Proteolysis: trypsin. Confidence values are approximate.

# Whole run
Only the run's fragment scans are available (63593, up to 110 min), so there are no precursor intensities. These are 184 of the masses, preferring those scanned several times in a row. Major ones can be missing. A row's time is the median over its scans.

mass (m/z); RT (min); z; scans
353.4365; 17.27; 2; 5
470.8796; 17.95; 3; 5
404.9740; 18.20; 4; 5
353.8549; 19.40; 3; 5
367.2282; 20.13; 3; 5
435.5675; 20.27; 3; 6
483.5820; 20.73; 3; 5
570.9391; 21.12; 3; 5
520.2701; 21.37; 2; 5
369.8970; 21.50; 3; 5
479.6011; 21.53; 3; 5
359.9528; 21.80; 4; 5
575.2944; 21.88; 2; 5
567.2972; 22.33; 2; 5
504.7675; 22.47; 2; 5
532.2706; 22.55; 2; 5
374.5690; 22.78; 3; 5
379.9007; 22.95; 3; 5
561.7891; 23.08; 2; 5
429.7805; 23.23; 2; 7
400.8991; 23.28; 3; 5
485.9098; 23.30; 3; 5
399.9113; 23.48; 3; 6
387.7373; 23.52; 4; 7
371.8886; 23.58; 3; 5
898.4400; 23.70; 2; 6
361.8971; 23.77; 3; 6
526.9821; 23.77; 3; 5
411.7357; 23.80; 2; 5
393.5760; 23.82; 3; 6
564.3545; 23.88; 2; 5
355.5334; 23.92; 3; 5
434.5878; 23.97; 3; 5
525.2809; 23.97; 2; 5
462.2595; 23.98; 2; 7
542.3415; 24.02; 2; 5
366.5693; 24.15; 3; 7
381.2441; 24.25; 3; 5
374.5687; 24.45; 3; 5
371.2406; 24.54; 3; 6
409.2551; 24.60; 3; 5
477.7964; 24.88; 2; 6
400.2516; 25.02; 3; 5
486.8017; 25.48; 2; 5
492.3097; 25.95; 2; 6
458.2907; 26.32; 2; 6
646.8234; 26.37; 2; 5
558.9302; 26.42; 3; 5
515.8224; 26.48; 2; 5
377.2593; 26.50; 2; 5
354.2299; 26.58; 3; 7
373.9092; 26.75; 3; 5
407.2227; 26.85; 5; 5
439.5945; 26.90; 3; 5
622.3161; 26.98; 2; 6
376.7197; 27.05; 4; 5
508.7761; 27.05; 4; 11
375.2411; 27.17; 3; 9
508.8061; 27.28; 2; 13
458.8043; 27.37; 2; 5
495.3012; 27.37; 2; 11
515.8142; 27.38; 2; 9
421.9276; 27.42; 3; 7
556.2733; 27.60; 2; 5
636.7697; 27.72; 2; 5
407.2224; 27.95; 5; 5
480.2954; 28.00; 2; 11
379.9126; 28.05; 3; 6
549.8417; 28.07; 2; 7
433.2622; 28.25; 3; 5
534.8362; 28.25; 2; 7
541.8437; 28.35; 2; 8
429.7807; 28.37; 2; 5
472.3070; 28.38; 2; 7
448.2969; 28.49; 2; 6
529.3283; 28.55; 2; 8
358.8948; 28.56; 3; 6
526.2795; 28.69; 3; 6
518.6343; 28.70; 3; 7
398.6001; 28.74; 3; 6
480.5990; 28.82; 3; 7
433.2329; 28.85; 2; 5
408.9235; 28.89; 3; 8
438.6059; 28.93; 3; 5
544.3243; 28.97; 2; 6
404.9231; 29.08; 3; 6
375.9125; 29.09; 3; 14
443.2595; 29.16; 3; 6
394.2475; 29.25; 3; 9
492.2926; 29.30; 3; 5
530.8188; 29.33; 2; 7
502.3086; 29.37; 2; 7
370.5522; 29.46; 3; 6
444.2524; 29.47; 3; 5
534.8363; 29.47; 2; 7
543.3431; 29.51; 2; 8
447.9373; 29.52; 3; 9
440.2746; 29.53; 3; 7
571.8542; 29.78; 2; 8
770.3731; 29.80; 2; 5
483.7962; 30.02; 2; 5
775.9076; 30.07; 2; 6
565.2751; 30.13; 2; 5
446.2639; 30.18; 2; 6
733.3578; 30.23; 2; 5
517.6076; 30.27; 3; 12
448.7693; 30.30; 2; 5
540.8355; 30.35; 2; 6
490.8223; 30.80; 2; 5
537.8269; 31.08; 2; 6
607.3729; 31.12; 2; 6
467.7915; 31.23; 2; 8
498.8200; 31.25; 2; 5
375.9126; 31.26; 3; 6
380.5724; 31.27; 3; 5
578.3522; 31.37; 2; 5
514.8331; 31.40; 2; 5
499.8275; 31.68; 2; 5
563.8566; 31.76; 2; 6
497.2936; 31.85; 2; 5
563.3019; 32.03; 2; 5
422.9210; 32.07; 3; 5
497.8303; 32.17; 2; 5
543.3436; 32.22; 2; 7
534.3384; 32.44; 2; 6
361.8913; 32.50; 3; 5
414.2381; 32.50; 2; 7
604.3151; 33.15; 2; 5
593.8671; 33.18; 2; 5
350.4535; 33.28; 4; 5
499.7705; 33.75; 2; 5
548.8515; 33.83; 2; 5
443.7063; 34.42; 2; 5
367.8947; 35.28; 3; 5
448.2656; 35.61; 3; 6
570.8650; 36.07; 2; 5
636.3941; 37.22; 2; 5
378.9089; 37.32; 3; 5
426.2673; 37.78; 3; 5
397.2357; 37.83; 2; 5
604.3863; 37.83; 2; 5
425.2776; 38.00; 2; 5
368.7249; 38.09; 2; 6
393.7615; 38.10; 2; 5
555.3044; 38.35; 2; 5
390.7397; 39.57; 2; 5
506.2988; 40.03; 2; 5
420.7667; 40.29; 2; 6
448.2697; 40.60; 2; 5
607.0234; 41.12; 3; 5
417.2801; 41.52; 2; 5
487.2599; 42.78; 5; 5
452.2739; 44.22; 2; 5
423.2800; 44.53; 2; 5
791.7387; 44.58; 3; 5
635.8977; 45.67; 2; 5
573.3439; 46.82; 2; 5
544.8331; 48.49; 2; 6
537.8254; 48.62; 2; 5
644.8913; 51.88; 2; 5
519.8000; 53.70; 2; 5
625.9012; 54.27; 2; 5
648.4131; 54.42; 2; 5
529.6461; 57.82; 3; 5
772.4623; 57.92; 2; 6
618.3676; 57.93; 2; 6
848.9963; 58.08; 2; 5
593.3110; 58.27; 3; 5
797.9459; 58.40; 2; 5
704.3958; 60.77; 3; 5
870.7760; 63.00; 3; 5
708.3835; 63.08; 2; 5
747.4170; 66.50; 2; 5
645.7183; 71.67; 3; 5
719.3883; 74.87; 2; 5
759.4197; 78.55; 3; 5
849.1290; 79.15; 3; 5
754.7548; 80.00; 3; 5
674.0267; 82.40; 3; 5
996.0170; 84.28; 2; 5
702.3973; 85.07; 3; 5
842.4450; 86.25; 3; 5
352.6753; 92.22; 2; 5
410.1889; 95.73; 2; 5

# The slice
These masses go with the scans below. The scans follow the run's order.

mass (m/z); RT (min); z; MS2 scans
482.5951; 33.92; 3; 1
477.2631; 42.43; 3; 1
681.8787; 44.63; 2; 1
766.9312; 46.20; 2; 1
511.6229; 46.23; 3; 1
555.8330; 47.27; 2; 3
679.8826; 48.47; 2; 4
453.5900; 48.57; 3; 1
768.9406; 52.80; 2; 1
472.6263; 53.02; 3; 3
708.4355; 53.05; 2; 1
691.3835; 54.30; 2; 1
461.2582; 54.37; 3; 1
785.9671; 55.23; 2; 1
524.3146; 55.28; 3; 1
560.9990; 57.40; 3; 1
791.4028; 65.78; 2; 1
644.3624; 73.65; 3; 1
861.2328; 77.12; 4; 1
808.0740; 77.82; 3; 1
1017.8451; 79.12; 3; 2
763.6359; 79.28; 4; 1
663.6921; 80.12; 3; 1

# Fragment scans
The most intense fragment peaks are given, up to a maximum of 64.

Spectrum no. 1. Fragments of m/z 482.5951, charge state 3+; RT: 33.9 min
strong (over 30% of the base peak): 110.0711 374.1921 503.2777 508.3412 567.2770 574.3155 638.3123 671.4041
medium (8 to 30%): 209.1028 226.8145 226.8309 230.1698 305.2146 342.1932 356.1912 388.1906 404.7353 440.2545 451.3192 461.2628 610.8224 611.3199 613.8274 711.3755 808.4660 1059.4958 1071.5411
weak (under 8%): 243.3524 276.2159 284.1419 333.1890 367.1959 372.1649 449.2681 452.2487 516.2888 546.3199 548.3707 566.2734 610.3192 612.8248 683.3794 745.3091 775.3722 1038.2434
Interpreted peaks: {"110.0711": "imm. H", "209.1028": "internal-AH", "305.2146": "intact tag", "372.1649": "internal-AHY", "388.1906": "b(4)^2", "404.7353": "y(4)^2", "440.2545": "y(5)^2", "451.3192": "y(1)", "452.2487": "b(1)", "461.2628": "parent-64^3", "503.2777": "b(2)-64", "508.3412": "y(2)", "567.2770": "b(2)", "574.3155": "b(3)-64", "610.3192": "a(3)", "638.3123": "b(3)", "671.4041": "y(3)", "711.3755": "b(4)-64", "775.3722": "b(4)", "808.4660": "y(4)"}
Candidates, best first: {"(tmtpro)-M(ox)DAHYGK(tmtpro)": "high"}

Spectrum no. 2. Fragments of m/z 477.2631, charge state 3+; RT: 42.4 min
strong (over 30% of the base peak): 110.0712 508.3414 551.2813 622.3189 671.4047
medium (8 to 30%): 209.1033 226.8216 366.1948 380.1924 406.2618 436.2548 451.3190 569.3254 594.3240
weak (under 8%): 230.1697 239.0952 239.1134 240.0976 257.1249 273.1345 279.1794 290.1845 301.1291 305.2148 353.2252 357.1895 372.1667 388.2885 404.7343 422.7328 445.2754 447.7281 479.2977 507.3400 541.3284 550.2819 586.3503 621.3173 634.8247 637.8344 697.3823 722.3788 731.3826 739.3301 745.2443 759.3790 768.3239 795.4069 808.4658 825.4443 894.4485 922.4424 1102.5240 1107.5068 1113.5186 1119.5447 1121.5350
Against scan 1, the neutral mass is about 16.00 Da lighter. Recurring here: that scan's y(1), y(2), y(3), y(4) and y(4)^2. Moved by the same mass, divided by the ion's charge: that scan's b(1) to 436.2548, b(2) to 551.2813, b(3) to 622.3189, b(4) to 759.3790, b(4)^2 to 380.1924.
Interpreted peaks: {"110.0712": "imm. H", "209.1033": "internal-AH", "273.1345": "internal-HY-28", "301.1291": "internal-HY", "305.2148": "intact tag", "372.1667": "internal-AHY", "380.1924": "b(4)^2", "404.7343": "y(4)^2", "436.2548": "b(1)", "451.3190": "y(1)", "508.3414": "y(2)", "551.2813": "b(2)", "594.3240": "a(3)", "622.3189": "b(3)", "671.4047": "y(3)", "731.3826": "a(4)", "759.3790": "b(4)", "808.4658": "y(4)", "894.4485": "a(5)", "922.4424": "b(5)"}
Candidates, best first: {"(tmtpro)-MDAHYGK(tmtpro)": "high"}

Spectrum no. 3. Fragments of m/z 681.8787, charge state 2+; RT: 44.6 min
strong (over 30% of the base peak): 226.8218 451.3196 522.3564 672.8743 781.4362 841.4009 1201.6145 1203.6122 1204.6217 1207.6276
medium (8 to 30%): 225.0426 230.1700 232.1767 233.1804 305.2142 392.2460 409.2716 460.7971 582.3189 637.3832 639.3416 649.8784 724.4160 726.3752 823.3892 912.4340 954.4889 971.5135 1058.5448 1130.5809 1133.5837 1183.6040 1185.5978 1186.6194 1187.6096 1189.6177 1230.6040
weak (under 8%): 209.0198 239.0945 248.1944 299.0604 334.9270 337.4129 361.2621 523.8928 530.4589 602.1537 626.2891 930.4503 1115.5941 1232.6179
Interpreted peaks: {"305.2142": "intact tag", "392.2460": "b(1)", "451.3196": "y(1)", "522.3564": "y(2)", "582.3189": "b(2)", "637.3832": "y(3)", "639.3416": "b(3)", "672.8743": "parent-18^2", "724.4160": "y(4)", "726.3752": "b(4)", "781.4362": "y(5)", "823.3892": "b(5)-18", "841.4009": "b(5)", "912.4340": "b(6)", "954.4889": "y(6)-17", "971.5135": "y(6)"}
Candidates, best first: {"(tmtpro)-SW(kyn)GSDAK(tmtpro)": "fairly high"}

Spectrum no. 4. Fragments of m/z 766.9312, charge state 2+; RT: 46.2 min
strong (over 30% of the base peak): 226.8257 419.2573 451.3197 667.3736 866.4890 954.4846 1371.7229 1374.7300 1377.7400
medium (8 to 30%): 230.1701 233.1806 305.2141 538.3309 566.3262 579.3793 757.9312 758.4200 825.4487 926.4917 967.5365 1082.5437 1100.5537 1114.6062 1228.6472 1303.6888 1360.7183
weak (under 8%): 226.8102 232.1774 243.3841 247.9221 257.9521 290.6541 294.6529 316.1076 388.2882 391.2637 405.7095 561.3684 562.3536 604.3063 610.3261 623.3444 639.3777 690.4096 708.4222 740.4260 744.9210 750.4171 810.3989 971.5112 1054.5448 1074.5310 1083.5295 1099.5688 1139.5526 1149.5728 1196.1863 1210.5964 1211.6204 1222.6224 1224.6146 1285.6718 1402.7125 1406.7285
Interpreted peaks: {"305.2141": "intact tag", "391.2637": "a(1)", "419.2573": "b(1)", "451.3197": "y(1)", "538.3309": "a(2)", "561.3684": "y(2)-18", "562.3536": "y(2)-17", "566.3262": "b(2)", "579.3793": "y(2)", "639.3777": "a(3)", "667.3736": "b(3)", "690.4096": "y(3)-18", "708.4222": "y(3)", "750.4171": "b(4)-18", "757.9312": "parent-18^2", "758.4200": "parent-17^2", "825.4487": "b(5)", "866.4890": "y(5)", "926.4917": "a(6)", "954.4846": "b(6)", "967.5365": "y(6)", "1054.5448": "a(7)", "1082.5437": "b(7)", "1114.6062": "y(7)"}
Candidates, best first: {"(tmtpro)-NFTTGEQK(tmtpro)": "high"}

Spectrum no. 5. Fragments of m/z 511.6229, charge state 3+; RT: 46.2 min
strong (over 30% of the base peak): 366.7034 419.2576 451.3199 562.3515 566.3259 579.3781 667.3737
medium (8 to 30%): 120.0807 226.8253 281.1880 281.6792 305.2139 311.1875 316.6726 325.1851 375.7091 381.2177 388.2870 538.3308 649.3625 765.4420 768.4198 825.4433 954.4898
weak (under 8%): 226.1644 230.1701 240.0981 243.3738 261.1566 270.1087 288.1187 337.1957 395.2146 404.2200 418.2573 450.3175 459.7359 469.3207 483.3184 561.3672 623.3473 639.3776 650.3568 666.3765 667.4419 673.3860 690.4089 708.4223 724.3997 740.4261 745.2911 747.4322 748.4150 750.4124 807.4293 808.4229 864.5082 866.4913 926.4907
The same neutral mass as scan 4, at another charge and at about the same time. The peaks in common include scan 4's b(2), b(3), b(5), b(6), y(1), y(2), y(3) and y(5).
Interpreted peaks: {"120.0807": "imm. F", "226.1644": "y(1)^2", "270.1087": "internal-TGE-18", "281.6792": "y(2)-17^2", "288.1187": "internal-TGE", "305.2139": "intact tag", "419.2576": "b(1)", "451.3199": "y(1)", "538.3308": "a(2)", "561.3672": "y(2)-18", "562.3515": "y(2)-17", "566.3259": "b(2)", "579.3781": "y(2)", "639.3776": "a(3)", "649.3625": "b(3)-18", "667.3737": "b(3)", "690.4089": "y(3)-18", "708.4223": "y(3)", "740.4261": "a(4)", "747.4322": "y(4)-18", "748.4150": "y(4)-17", "750.4124": "b(4)-18", "765.4420": "y(4)", "768.4198": "b(4)", "807.4293": "b(5)-18", "808.4229": "b(5)-17", "825.4433": "b(5)", "866.4913": "y(5)", "926.4907": "a(6)", "954.4898": "b(6)"}
Candidates, best first: {"(tmtpro)-NFTTGEQK(tmtpro)": "high"}

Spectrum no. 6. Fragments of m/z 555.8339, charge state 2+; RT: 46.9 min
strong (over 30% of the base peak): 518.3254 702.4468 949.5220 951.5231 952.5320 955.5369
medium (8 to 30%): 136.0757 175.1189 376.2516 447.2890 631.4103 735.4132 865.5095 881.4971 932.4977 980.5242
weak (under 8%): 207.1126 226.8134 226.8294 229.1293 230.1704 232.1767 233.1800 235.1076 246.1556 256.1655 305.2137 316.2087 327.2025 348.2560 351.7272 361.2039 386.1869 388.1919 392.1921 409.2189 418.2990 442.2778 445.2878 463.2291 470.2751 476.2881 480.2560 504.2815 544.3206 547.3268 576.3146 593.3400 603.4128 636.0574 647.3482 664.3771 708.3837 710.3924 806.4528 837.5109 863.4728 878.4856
Interpreted peaks: {"136.0757": "imm. Y", "175.1189": "y(1)", "229.1293": "y(2)-17", "246.1556": "y(2)", "256.1655": "internal-AAI", "305.2137": "intact tag", "327.2025": "internal-AAIA", "348.2560": "a(1)", "376.2516": "b(1)", "392.1921": "y(3)-17", "409.2189": "y(3)", "447.2890": "b(2)", "463.2291": "y(4)-17", "480.2560": "y(4)", "518.3254": "b(3)", "576.3146": "y(5)-17", "593.3400": "y(5)", "603.4128": "a(4)", "631.4103": "b(4)", "647.3482": "y(6)-17", "664.3771": "y(6)", "702.4468": "b(5)", "735.4132": "y(7)", "837.5109": "a(6)", "865.5095": "b(6)"}
Candidates, best first: {"(tmtpro)-AAAIAYAR": "high"}

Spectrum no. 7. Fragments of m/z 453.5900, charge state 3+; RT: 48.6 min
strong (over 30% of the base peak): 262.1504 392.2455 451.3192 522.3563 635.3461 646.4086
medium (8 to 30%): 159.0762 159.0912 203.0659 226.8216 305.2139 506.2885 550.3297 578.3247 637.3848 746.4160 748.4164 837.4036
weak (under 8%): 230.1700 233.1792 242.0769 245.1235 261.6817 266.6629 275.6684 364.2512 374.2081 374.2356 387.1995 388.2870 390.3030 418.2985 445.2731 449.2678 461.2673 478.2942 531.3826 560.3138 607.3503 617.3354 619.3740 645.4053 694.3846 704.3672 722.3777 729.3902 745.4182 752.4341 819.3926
Compared with scan 3, the neutral mass is about 3.99 Da lighter. Recurring here: that scan's b(1), y(1), y(2) and y(3). Moved by the same mass: scan 3's b(2) to 578.3247, b(3) to 635.3461, b(4) to 722.3777, b(5) to 837.4036.
Interpreted peaks: {"159.0912": "imm. W", "203.0659": "internal-SD", "261.6817": "y(2)^2", "305.2139": "intact tag", "364.2512": "a(1)", "392.2455": "b(1)", "451.3192": "y(1)", "522.3563": "y(2)", "550.3297": "a(2)", "560.3138": "b(2)-18", "578.3247": "b(2)", "607.3503": "a(3)", "617.3354": "b(3)-18", "619.3740": "y(3)-18", "635.3461": "b(3)", "637.3848": "y(3)", "694.3846": "a(4)", "704.3672": "b(4)-18", "722.3777": "b(4)", "819.3926": "b(5)-18", "837.4036": "b(5)"}
Candidates, best first: {"(tmtpro)-SWGSDAK(tmtpro)": "high"}

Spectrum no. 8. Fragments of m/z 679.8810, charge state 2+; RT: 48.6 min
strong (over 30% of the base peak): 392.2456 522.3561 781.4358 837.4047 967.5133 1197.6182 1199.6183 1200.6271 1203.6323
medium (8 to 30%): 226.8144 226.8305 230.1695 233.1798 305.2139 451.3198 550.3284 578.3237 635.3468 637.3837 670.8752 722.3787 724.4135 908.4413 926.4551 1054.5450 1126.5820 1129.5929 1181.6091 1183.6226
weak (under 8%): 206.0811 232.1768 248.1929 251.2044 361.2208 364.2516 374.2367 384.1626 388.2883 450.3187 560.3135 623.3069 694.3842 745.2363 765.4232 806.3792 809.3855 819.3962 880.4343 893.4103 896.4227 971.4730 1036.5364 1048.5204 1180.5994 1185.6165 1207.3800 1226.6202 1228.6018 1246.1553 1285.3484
Same neutral mass as scan 7, in a different charge state and at about the same time. The peaks in common include scan 7's b(1), b(2), b(3), b(4), b(5), y(1), y(2) and y(3).
Interpreted peaks: {"305.2139": "intact tag", "364.2516": "a(1)", "392.2456": "b(1)", "451.3198": "y(1)", "522.3561": "y(2)", "550.3284": "a(2)", "560.3135": "b(2)-18", "578.3237": "b(2)", "635.3468": "b(3)", "637.3837": "y(3)", "670.8752": "parent-18^2", "694.3842": "a(4)", "722.3787": "b(4)", "724.4135": "y(4)", "781.4358": "y(5)", "819.3962": "b(5)-18", "837.4047": "b(5)", "908.4413": "b(6)", "967.5133": "y(6)"}
Candidates, best first: {"(tmtpro)-SWGSDAK(tmtpro)": "high"}

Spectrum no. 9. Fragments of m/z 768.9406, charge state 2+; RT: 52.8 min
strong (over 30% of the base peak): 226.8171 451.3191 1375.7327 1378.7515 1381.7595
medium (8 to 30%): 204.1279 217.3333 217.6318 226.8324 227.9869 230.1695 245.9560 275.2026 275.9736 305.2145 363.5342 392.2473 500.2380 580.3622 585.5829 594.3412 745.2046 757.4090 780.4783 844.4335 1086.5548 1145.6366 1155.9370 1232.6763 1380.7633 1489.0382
Interpreted peaks: {"305.2145": "intact tag", "392.2473": "b(1)", "451.3191": "y(1)", "580.3622": "y(2)", "594.3412": "b(3)", "757.4090": "b(4)", "780.4783": "y(4)", "844.4335": "b(5)", "1086.5548": "b(7)", "1145.6366": "y(7)"}
Candidates, best first: {"(tmtpro)-STTYSLEK(tmtpro)": "high"}

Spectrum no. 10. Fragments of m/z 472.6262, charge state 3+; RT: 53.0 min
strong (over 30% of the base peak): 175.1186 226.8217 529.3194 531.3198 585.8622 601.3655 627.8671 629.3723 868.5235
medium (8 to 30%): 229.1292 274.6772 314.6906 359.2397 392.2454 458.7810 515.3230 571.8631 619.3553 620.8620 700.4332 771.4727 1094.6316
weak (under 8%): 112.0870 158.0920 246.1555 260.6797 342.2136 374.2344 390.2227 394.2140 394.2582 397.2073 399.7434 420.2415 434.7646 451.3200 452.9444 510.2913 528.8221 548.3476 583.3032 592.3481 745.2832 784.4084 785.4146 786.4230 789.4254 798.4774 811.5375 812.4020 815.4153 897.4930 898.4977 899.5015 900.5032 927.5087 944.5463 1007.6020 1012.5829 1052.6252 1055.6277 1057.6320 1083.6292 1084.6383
Interpreted peaks: {"112.0870": "imm. R-17", "158.0920": "y(1)-17", "175.1186": "y(1)", "229.1292": "y(2)-17", "246.1555": "y(2)", "274.6772": "b(2)^2", "314.6906": "b(3)-17^2", "342.2136": "y(3)-17", "359.2397": "y(3)", "392.2454": "b(1)", "397.2073": "internal-PAVE", "399.7434": "b(5)-17^2", "434.7646": "y(8)^2", "510.2913": "internal-PAVEL", "529.3194": "b(7)^2", "531.3198": "b(2)-17", "548.3476": "b(2)", "585.8622": "b(8)^2", "601.3655": "y(5)", "700.4332": "y(6)", "771.4727": "y(7)", "798.4774": "b(5)-17", "868.5235": "y(8)", "944.5463": "b(6)", "1007.6020": "y(9)-17", "1057.6320": "b(7)"}
Candidates, best first: {"(tmtpro)-SRPAVELLAR": "high"}

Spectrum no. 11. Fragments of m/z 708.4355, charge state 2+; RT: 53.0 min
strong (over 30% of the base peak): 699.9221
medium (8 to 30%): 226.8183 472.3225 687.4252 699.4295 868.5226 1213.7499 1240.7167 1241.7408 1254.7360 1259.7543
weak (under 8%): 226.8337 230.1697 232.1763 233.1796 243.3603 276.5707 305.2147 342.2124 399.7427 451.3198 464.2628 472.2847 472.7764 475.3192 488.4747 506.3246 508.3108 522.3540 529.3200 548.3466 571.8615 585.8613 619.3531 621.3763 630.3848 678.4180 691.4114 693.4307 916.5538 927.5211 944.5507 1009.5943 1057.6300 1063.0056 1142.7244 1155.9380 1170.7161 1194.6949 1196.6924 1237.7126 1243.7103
The same neutral mass as scan 10, at another charge and at about the same time. The peaks in common include that scan's b(2), b(6), b(7), b(7)^2, b(8)^2 and y(8).
Interpreted peaks: {"305.2147": "intact tag", "342.2124": "y(3)-17", "399.7427": "b(5)-17^2", "464.2628": "b(6)-17^2", "472.3225": "y(4)", "472.7764": "b(6)^2", "529.3200": "b(7)^2", "548.3466": "b(2)", "585.8613": "b(8)^2", "621.3763": "b(9)^2", "699.4295": "parent-18^2", "699.9221": "parent-17^2", "868.5226": "y(8)", "916.5538": "a(6)", "927.5211": "b(6)-17", "944.5507": "b(6)", "1057.6300": "b(7)", "1142.7244": "a(8)", "1170.7161": "b(8)", "1213.7499": "a(9)", "1241.7408": "b(9)"}
Candidates, best first: {"(tmtpro)-SRPAVELLAR": "fairly high"}

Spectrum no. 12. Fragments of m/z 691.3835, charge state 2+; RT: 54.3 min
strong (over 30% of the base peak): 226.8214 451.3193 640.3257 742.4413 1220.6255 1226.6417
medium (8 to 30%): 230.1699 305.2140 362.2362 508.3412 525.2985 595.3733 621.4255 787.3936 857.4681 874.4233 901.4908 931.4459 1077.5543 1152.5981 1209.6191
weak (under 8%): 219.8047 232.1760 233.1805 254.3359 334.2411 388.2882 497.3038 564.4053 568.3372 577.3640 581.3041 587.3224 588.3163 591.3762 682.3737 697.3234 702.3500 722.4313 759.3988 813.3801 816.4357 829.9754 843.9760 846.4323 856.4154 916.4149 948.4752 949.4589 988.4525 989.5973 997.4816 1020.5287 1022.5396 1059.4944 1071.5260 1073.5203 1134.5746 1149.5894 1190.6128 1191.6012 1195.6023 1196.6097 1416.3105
Interpreted peaks: {"305.2140": "intact tag", "334.2411": "a(1)", "362.2362": "b(1)", "451.3193": "y(1)", "497.3038": "a(2)", "508.3412": "y(2)", "525.2985": "b(2)", "577.3640": "y(3)-18", "595.3733": "y(3)", "640.3257": "b(3)", "682.3737": "parent-18^2", "742.4413": "y(4)", "759.3988": "a(4)", "787.3936": "b(4)", "846.4323": "a(5)", "856.4154": "b(5)-18", "857.4681": "y(5)", "874.4233": "b(5)", "931.4459": "b(6)", "1020.5287": "y(6)"}
Candidates, best first: {"(tmtpro)-GYDFSGK(tmtpro)": "high"}

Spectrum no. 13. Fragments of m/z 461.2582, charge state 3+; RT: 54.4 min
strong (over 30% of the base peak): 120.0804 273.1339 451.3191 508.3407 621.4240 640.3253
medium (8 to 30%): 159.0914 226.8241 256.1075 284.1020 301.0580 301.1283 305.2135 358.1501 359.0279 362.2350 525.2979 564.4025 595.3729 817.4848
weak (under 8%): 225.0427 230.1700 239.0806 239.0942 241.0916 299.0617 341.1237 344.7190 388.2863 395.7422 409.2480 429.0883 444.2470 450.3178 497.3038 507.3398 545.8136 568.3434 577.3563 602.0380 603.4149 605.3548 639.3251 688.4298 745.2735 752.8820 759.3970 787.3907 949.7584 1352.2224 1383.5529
Same neutral mass as scan 12, at another charge and at about the same time. Shared peaks include scan 12's b(1), b(2), b(3), b(4), y(1), y(2) and y(3).
Interpreted peaks: {"120.0804": "imm. F", "305.2135": "intact tag", "362.2350": "b(1)", "451.3191": "y(1)", "497.3038": "a(2)", "508.3407": "y(2)", "525.2979": "b(2)", "577.3563": "y(3)-18", "595.3729": "y(3)", "640.3253": "b(3)", "759.3970": "a(4)", "787.3907": "b(4)"}
Candidates, best first: {"(tmtpro)-GYDFSGK(tmtpro)": "high"}

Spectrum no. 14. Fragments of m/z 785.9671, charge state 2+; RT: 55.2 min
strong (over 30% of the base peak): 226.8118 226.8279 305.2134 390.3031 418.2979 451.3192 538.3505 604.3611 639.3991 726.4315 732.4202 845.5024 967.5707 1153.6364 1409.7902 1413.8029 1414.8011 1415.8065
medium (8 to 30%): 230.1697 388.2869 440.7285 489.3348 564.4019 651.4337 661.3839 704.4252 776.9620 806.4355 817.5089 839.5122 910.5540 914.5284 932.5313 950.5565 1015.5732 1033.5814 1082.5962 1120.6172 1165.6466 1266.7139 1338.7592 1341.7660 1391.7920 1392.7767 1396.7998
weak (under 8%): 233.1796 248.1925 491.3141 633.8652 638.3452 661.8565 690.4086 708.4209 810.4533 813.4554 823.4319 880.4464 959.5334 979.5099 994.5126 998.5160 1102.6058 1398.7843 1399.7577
Interpreted peaks: {"305.2134": "intact tag", "390.3031": "a(1)", "418.2979": "b(1)", "451.3192": "y(1)", "489.3348": "b(2)", "538.3505": "y(2)", "604.3611": "b(3)", "639.3991": "y(3)", "661.3839": "b(4)", "704.4252": "a(5)", "708.4209": "y(4)-18", "726.4315": "y(4)", "732.4202": "b(5)", "776.9620": "parent-18^2", "817.5089": "a(6)", "839.5122": "y(5)", "845.5024": "b(6)", "910.5540": "y(6)", "914.5284": "b(7)-18", "932.5313": "b(7)", "967.5707": "y(7)", "1015.5732": "b(8)-18", "1033.5814": "b(8)", "1082.5962": "y(8)", "1102.6058": "b(9)-18", "1120.6172": "b(9)", "1153.6364": "y(9)"}
Candidates, best first: {"(tmtpro)-IAN(deam)GAISTSK(tmtpro)": "high"}

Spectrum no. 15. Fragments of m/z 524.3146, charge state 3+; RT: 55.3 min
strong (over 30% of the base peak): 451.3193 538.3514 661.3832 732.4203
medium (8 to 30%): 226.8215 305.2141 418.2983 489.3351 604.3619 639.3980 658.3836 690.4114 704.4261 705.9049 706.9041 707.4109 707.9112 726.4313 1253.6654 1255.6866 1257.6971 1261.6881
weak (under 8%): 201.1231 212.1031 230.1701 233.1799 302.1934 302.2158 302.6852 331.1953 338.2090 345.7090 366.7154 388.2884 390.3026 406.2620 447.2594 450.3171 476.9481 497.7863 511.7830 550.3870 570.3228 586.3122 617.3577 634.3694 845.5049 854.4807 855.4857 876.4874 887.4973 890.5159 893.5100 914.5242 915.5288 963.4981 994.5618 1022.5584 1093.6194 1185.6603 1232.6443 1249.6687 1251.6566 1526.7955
The same neutral mass as scan 14, in a different charge state and at about the same time. The peaks in common include scan 14's b(3), b(4), b(5), b(6), y(1), y(2), y(3) and y(4).
Interpreted peaks: {"201.1231": "internal-IS", "305.2141": "intact tag", "390.3026": "a(1)", "418.2983": "b(1)", "451.3193": "y(1)", "489.3351": "b(2)", "538.3514": "y(2)", "604.3619": "b(3)", "639.3980": "y(3)", "661.3832": "b(4)", "704.4261": "a(5)", "726.4313": "y(4)", "732.4203": "b(5)", "845.5049": "b(6)", "914.5242": "b(7)-18"}
Candidates, best first: {"(tmtpro)-IAN(deam)GAISTSK(tmtpro)": "high"}

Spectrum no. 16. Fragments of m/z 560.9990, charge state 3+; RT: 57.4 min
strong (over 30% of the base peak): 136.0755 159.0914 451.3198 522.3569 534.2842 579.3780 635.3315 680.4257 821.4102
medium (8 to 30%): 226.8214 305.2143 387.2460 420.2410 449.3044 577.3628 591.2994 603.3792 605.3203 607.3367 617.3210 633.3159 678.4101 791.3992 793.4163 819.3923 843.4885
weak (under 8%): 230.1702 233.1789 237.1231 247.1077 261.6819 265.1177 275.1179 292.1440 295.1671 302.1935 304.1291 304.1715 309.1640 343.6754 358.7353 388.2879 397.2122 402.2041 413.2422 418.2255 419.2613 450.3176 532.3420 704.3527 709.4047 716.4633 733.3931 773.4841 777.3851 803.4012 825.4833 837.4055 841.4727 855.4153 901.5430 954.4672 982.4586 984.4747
Interpreted peaks: {"305.2143": "intact tag", "419.2613": "b(1)", "451.3198": "y(1)", "532.3420": "b(2)", "603.3792": "b(3)", "709.4047": "y(3)", "716.4633": "b(4)", "773.4841": "b(5)", "901.5430": "b(7)"}
Candidates, best first: {"(tmtpro)-NLALGAGAEEK(tmtpro)": "fairly high"}

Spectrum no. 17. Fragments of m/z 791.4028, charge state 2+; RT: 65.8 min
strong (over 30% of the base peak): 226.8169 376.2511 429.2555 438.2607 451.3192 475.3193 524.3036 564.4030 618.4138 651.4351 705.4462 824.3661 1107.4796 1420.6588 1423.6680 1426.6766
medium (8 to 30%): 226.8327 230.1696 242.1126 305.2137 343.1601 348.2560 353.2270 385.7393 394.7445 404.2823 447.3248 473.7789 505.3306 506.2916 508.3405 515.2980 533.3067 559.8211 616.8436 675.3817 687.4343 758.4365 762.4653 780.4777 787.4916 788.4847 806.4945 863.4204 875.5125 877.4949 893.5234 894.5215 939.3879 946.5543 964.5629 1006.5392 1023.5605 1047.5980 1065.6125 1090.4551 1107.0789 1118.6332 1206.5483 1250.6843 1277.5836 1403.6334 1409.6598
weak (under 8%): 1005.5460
Interpreted peaks: no ion series assigned
Candidates, best first: unidentified
Several fragments fit a peptide of similar m/z: (tmtpro)-VTLSTSATANVENESLK(tmtpro)/3 at m/z 791.44, with y(1) 451.3192, b(2) 505.3306, y(2) 564.4030, b(3) 618.4138, y(3) 651.4351, b(4) 705.4462, y(4) 780.4777, b(5) 806.4945, b(6) 893.5234, y(5) 894.5215, b(7) 964.5629, y(6) 1023.5605, b(8) 1065.6125, b(10) 1250.6843

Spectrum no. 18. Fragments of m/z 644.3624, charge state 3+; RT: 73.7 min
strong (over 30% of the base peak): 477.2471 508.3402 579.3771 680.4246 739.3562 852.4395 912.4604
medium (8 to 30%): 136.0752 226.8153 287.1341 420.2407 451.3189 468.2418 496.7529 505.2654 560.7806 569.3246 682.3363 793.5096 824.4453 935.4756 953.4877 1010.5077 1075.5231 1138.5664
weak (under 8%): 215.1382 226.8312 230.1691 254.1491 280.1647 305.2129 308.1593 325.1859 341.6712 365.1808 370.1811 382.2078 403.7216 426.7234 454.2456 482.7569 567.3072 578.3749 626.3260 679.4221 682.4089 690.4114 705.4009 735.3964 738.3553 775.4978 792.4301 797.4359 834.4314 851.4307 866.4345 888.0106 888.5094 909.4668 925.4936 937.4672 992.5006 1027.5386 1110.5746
Interpreted peaks: {"215.1382": "internal-LT", "287.1341": "internal-TGQ", "305.2129": "intact tag", "420.2407": "b(1)", "451.3189": "y(1)", "508.3402": "y(2)", "567.3072": "b(2)", "579.3771": "y(3)", "680.4246": "y(4)", "682.3363": "b(3)", "739.3562": "b(4)", "775.4978": "y(5)-18", "793.5096": "y(5)", "824.4453": "a(5)", "834.4314": "b(5)-18", "852.4395": "b(5)", "925.4936": "a(6)", "935.4756": "b(6)-18", "953.4877": "b(6)", "992.5006": "b(7)-18", "1010.5077": "b(7)", "1110.5746": "a(8)", "1138.5664": "b(8)"}
Candidates, best first: {"(tmtpro)-DFDGLTGQLTAGK(tmtpro)": "high"}

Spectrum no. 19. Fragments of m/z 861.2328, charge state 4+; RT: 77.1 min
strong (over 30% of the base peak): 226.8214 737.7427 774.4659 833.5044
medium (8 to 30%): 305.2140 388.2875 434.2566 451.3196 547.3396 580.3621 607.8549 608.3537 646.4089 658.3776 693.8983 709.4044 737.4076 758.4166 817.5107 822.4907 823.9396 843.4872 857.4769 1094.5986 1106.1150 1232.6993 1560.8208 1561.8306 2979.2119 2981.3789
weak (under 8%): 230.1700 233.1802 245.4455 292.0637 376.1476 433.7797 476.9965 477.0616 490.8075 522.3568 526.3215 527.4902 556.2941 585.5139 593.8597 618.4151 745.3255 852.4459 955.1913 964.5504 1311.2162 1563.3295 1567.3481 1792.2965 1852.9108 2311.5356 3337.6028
Interpreted peaks: {"305.2140": "intact tag", "433.7797": "b(2)^2", "451.3196": "y(1)", "490.8075": "b(3)^2", "526.3215": "b(4)^2", "580.3621": "y(2)", "607.8549": "b(5)^2", "608.3537": "b(5)^2 iso1", "658.3776": "b(6)^2", "693.8983": "b(7)^2", "709.4044": "y(3)", "737.4076": "b(11)^3", "737.7427": "b(11)^3 iso1", "758.4166": "b(8)^2", "822.4907": "y(4)", "823.9396": "b(9)^2", "1232.6993": "y(8)"}
Candidates, best first: {"(tmtpro)-K(tmtpro)ENAYTAEMMK(tmtpro)PALELEEK(tmtpro)": "high"}

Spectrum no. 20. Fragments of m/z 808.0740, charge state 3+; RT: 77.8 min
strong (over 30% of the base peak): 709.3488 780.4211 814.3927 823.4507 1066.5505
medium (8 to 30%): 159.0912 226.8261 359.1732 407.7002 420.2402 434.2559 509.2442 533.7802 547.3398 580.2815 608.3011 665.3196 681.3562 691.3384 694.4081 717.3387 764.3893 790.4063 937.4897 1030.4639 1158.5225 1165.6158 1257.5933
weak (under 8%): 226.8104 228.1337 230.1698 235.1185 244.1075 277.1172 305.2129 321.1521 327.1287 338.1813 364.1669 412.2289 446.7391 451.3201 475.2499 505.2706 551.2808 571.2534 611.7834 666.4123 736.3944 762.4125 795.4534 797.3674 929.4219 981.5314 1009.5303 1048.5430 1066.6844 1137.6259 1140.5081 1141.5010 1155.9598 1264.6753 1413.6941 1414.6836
Interpreted peaks: {"159.0912": "imm. W", "228.1337": "internal-VQ", "235.1185": "internal-PH", "244.1075": "internal-WG", "277.1172": "internal-FE", "305.2129": "intact tag", "321.1521": "y(2)-17", "338.1813": "y(2)", "359.1732": "y(6)^2", "407.7002": "y(7)^2", "434.2559": "b(1)", "509.2442": "y(4)", "547.3398": "b(2)", "571.2534": "y(10)-17^2", "580.2815": "y(5)", "666.4123": "a(3)", "694.4081": "b(3)", "717.3387": "y(6)", "795.4534": "a(4)", "797.3674": "y(7)-17", "814.3927": "y(7)", "823.4507": "b(4)", "929.4219": "y(8)", "981.5314": "a(5)", "1009.5303": "b(5)", "1030.4639": "y(9)", "1048.5430": "b(6)-18", "1066.5505": "b(6)", "1137.6259": "a(7)", "1140.5081": "y(10)-18", "1141.5010": "y(10)-17", "1158.5225": "y(10)", "1165.6158": "b(7)", "1257.5933": "y(11)", "1264.6753": "b(8)", "1413.6941": "y(13)"}
Candidates, best first: {"(tmtpro)-EIFEWGVVQTDPHAGNYR": "high"}

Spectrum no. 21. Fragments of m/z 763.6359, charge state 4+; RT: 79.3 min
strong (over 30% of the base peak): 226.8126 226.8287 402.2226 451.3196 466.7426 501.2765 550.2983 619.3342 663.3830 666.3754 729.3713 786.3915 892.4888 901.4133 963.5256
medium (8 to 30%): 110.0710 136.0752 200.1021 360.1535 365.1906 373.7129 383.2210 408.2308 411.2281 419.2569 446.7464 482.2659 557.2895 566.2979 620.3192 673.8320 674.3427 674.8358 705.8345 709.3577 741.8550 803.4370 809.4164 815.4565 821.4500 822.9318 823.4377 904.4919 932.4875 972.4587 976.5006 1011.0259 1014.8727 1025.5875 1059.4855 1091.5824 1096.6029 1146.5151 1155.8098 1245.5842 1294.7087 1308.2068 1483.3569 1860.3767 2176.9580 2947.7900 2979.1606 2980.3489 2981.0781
Interpreted peaks: {"200.1021": "internal-GAA", "365.1906": "y(6)^2", "419.2569": "b(1)", "501.2765": "y(4)", "550.2983": "b(2)", "663.3830": "b(3)", "729.3713": "y(6)", "786.3915": "y(7)", "803.4370": "b(5)-18", "821.4500": "b(5)", "892.4888": "b(6)", "901.4133": "y(8)", "963.5256": "b(7)", "972.4587": "y(9)", "1059.4855": "y(10)", "1091.5824": "b(8)", "1146.5151": "y(11)", "1245.5842": "y(12)"}
Candidates, best first: {"(tmtpro)-NMITGAAQM(ox)DGAILVVSSADGPMPQTR": "high"}

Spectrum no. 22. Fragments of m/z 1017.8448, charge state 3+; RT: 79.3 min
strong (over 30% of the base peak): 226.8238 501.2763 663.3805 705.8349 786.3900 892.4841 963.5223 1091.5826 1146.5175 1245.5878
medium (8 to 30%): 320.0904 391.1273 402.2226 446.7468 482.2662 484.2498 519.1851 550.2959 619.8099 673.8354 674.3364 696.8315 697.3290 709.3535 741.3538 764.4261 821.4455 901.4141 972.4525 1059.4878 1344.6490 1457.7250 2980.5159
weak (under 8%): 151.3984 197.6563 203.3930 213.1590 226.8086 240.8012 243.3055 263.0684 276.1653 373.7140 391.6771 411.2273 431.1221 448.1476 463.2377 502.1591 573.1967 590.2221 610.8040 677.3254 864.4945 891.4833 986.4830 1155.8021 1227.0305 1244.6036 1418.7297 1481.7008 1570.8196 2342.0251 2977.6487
The same neutral mass as scan 21, at another charge and at about the same time. Shared peaks include scan 21's b(8), y(4), y(7), y(8), y(9), y(10), y(11) and y(12).
Interpreted peaks: {"213.1590": "internal-LV", "263.0684": "internal-M(ox)D", "276.1653": "y(2)", "320.0904": "internal-M(ox)DG", "391.1273": "internal-QM(ox)D", "448.1476": "internal-QM(ox)DG", "484.2498": "y(4)-17", "501.2763": "y(4)", "550.2959": "b(2)", "663.3805": "b(3)", "764.4261": "b(4)", "786.3900": "y(7)", "821.4455": "b(5)", "864.4945": "a(6)", "892.4841": "b(6)", "901.4141": "y(8)", "963.5223": "b(7)", "972.4525": "y(9)", "1059.4878": "y(10)", "1091.5826": "b(8)", "1146.5175": "y(11)", "1245.5878": "y(12)", "1344.6490": "y(13)", "1457.7250": "y(14)", "1481.7008": "b(12)", "1570.8196": "y(15)"}
Candidates, best first: {"(tmtpro)-NMITGAAQM(ox)DGAILVVSSADGPMPQTR": "high"}

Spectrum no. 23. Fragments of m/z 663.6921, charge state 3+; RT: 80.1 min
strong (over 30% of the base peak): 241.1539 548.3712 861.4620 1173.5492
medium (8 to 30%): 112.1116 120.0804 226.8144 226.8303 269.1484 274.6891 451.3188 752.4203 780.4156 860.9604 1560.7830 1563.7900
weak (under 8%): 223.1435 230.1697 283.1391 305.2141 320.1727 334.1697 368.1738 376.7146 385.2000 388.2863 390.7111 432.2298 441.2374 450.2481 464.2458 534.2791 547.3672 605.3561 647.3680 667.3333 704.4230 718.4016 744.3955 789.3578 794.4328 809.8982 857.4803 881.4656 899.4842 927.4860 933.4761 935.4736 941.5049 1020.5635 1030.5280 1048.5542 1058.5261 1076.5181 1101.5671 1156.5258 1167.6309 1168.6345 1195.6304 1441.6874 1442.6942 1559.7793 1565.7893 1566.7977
Interpreted peaks: no ion series assigned
Candidates, best first: none found

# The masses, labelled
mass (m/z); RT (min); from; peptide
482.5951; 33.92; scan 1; (tmtpro)-M(ox)DAHYGK(tmtpro)
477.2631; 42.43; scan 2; (tmtpro)-MDAHYGK(tmtpro)
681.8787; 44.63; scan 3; (tmtpro)-SW(kyn)GSDAK(tmtpro)
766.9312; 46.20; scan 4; (tmtpro)-NFTTGEQK(tmtpro)
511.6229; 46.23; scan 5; (tmtpro)-NFTTGEQK(tmtpro)
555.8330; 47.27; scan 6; (tmtpro)-AAAIAYAR
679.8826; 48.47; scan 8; (tmtpro)-SWGSDAK(tmtpro)
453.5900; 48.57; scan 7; (tmtpro)-SWGSDAK(tmtpro)
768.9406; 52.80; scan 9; (tmtpro)-STTYSLEK(tmtpro)
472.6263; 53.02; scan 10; (tmtpro)-SRPAVELLAR
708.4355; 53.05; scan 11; (tmtpro)-SRPAVELLAR
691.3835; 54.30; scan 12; (tmtpro)-GYDFSGK(tmtpro)
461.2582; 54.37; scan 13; (tmtpro)-GYDFSGK(tmtpro)
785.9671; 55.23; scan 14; (tmtpro)-IAN(deam)GAISTSK(tmtpro)
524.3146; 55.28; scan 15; (tmtpro)-IAN(deam)GAISTSK(tmtpro)
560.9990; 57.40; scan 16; (tmtpro)-NLALGAGAEEK(tmtpro)
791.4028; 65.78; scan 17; no label
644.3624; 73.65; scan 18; (tmtpro)-DFDGLTGQLTAGK(tmtpro)
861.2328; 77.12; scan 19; (tmtpro)-K(tmtpro)ENAYTAEMMK(tmtpro)PALELEEK(tmtpro)
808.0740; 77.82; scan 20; (tmtpro)-EIFEWGVVQTDPHAGNYR
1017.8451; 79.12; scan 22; (tmtpro)-NMITGAAQM(ox)DGAILVVSSADGPMPQTR
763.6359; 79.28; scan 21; (tmtpro)-NMITGAAQM(ox)DGAILVVSSADGPMPQTR
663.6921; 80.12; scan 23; no label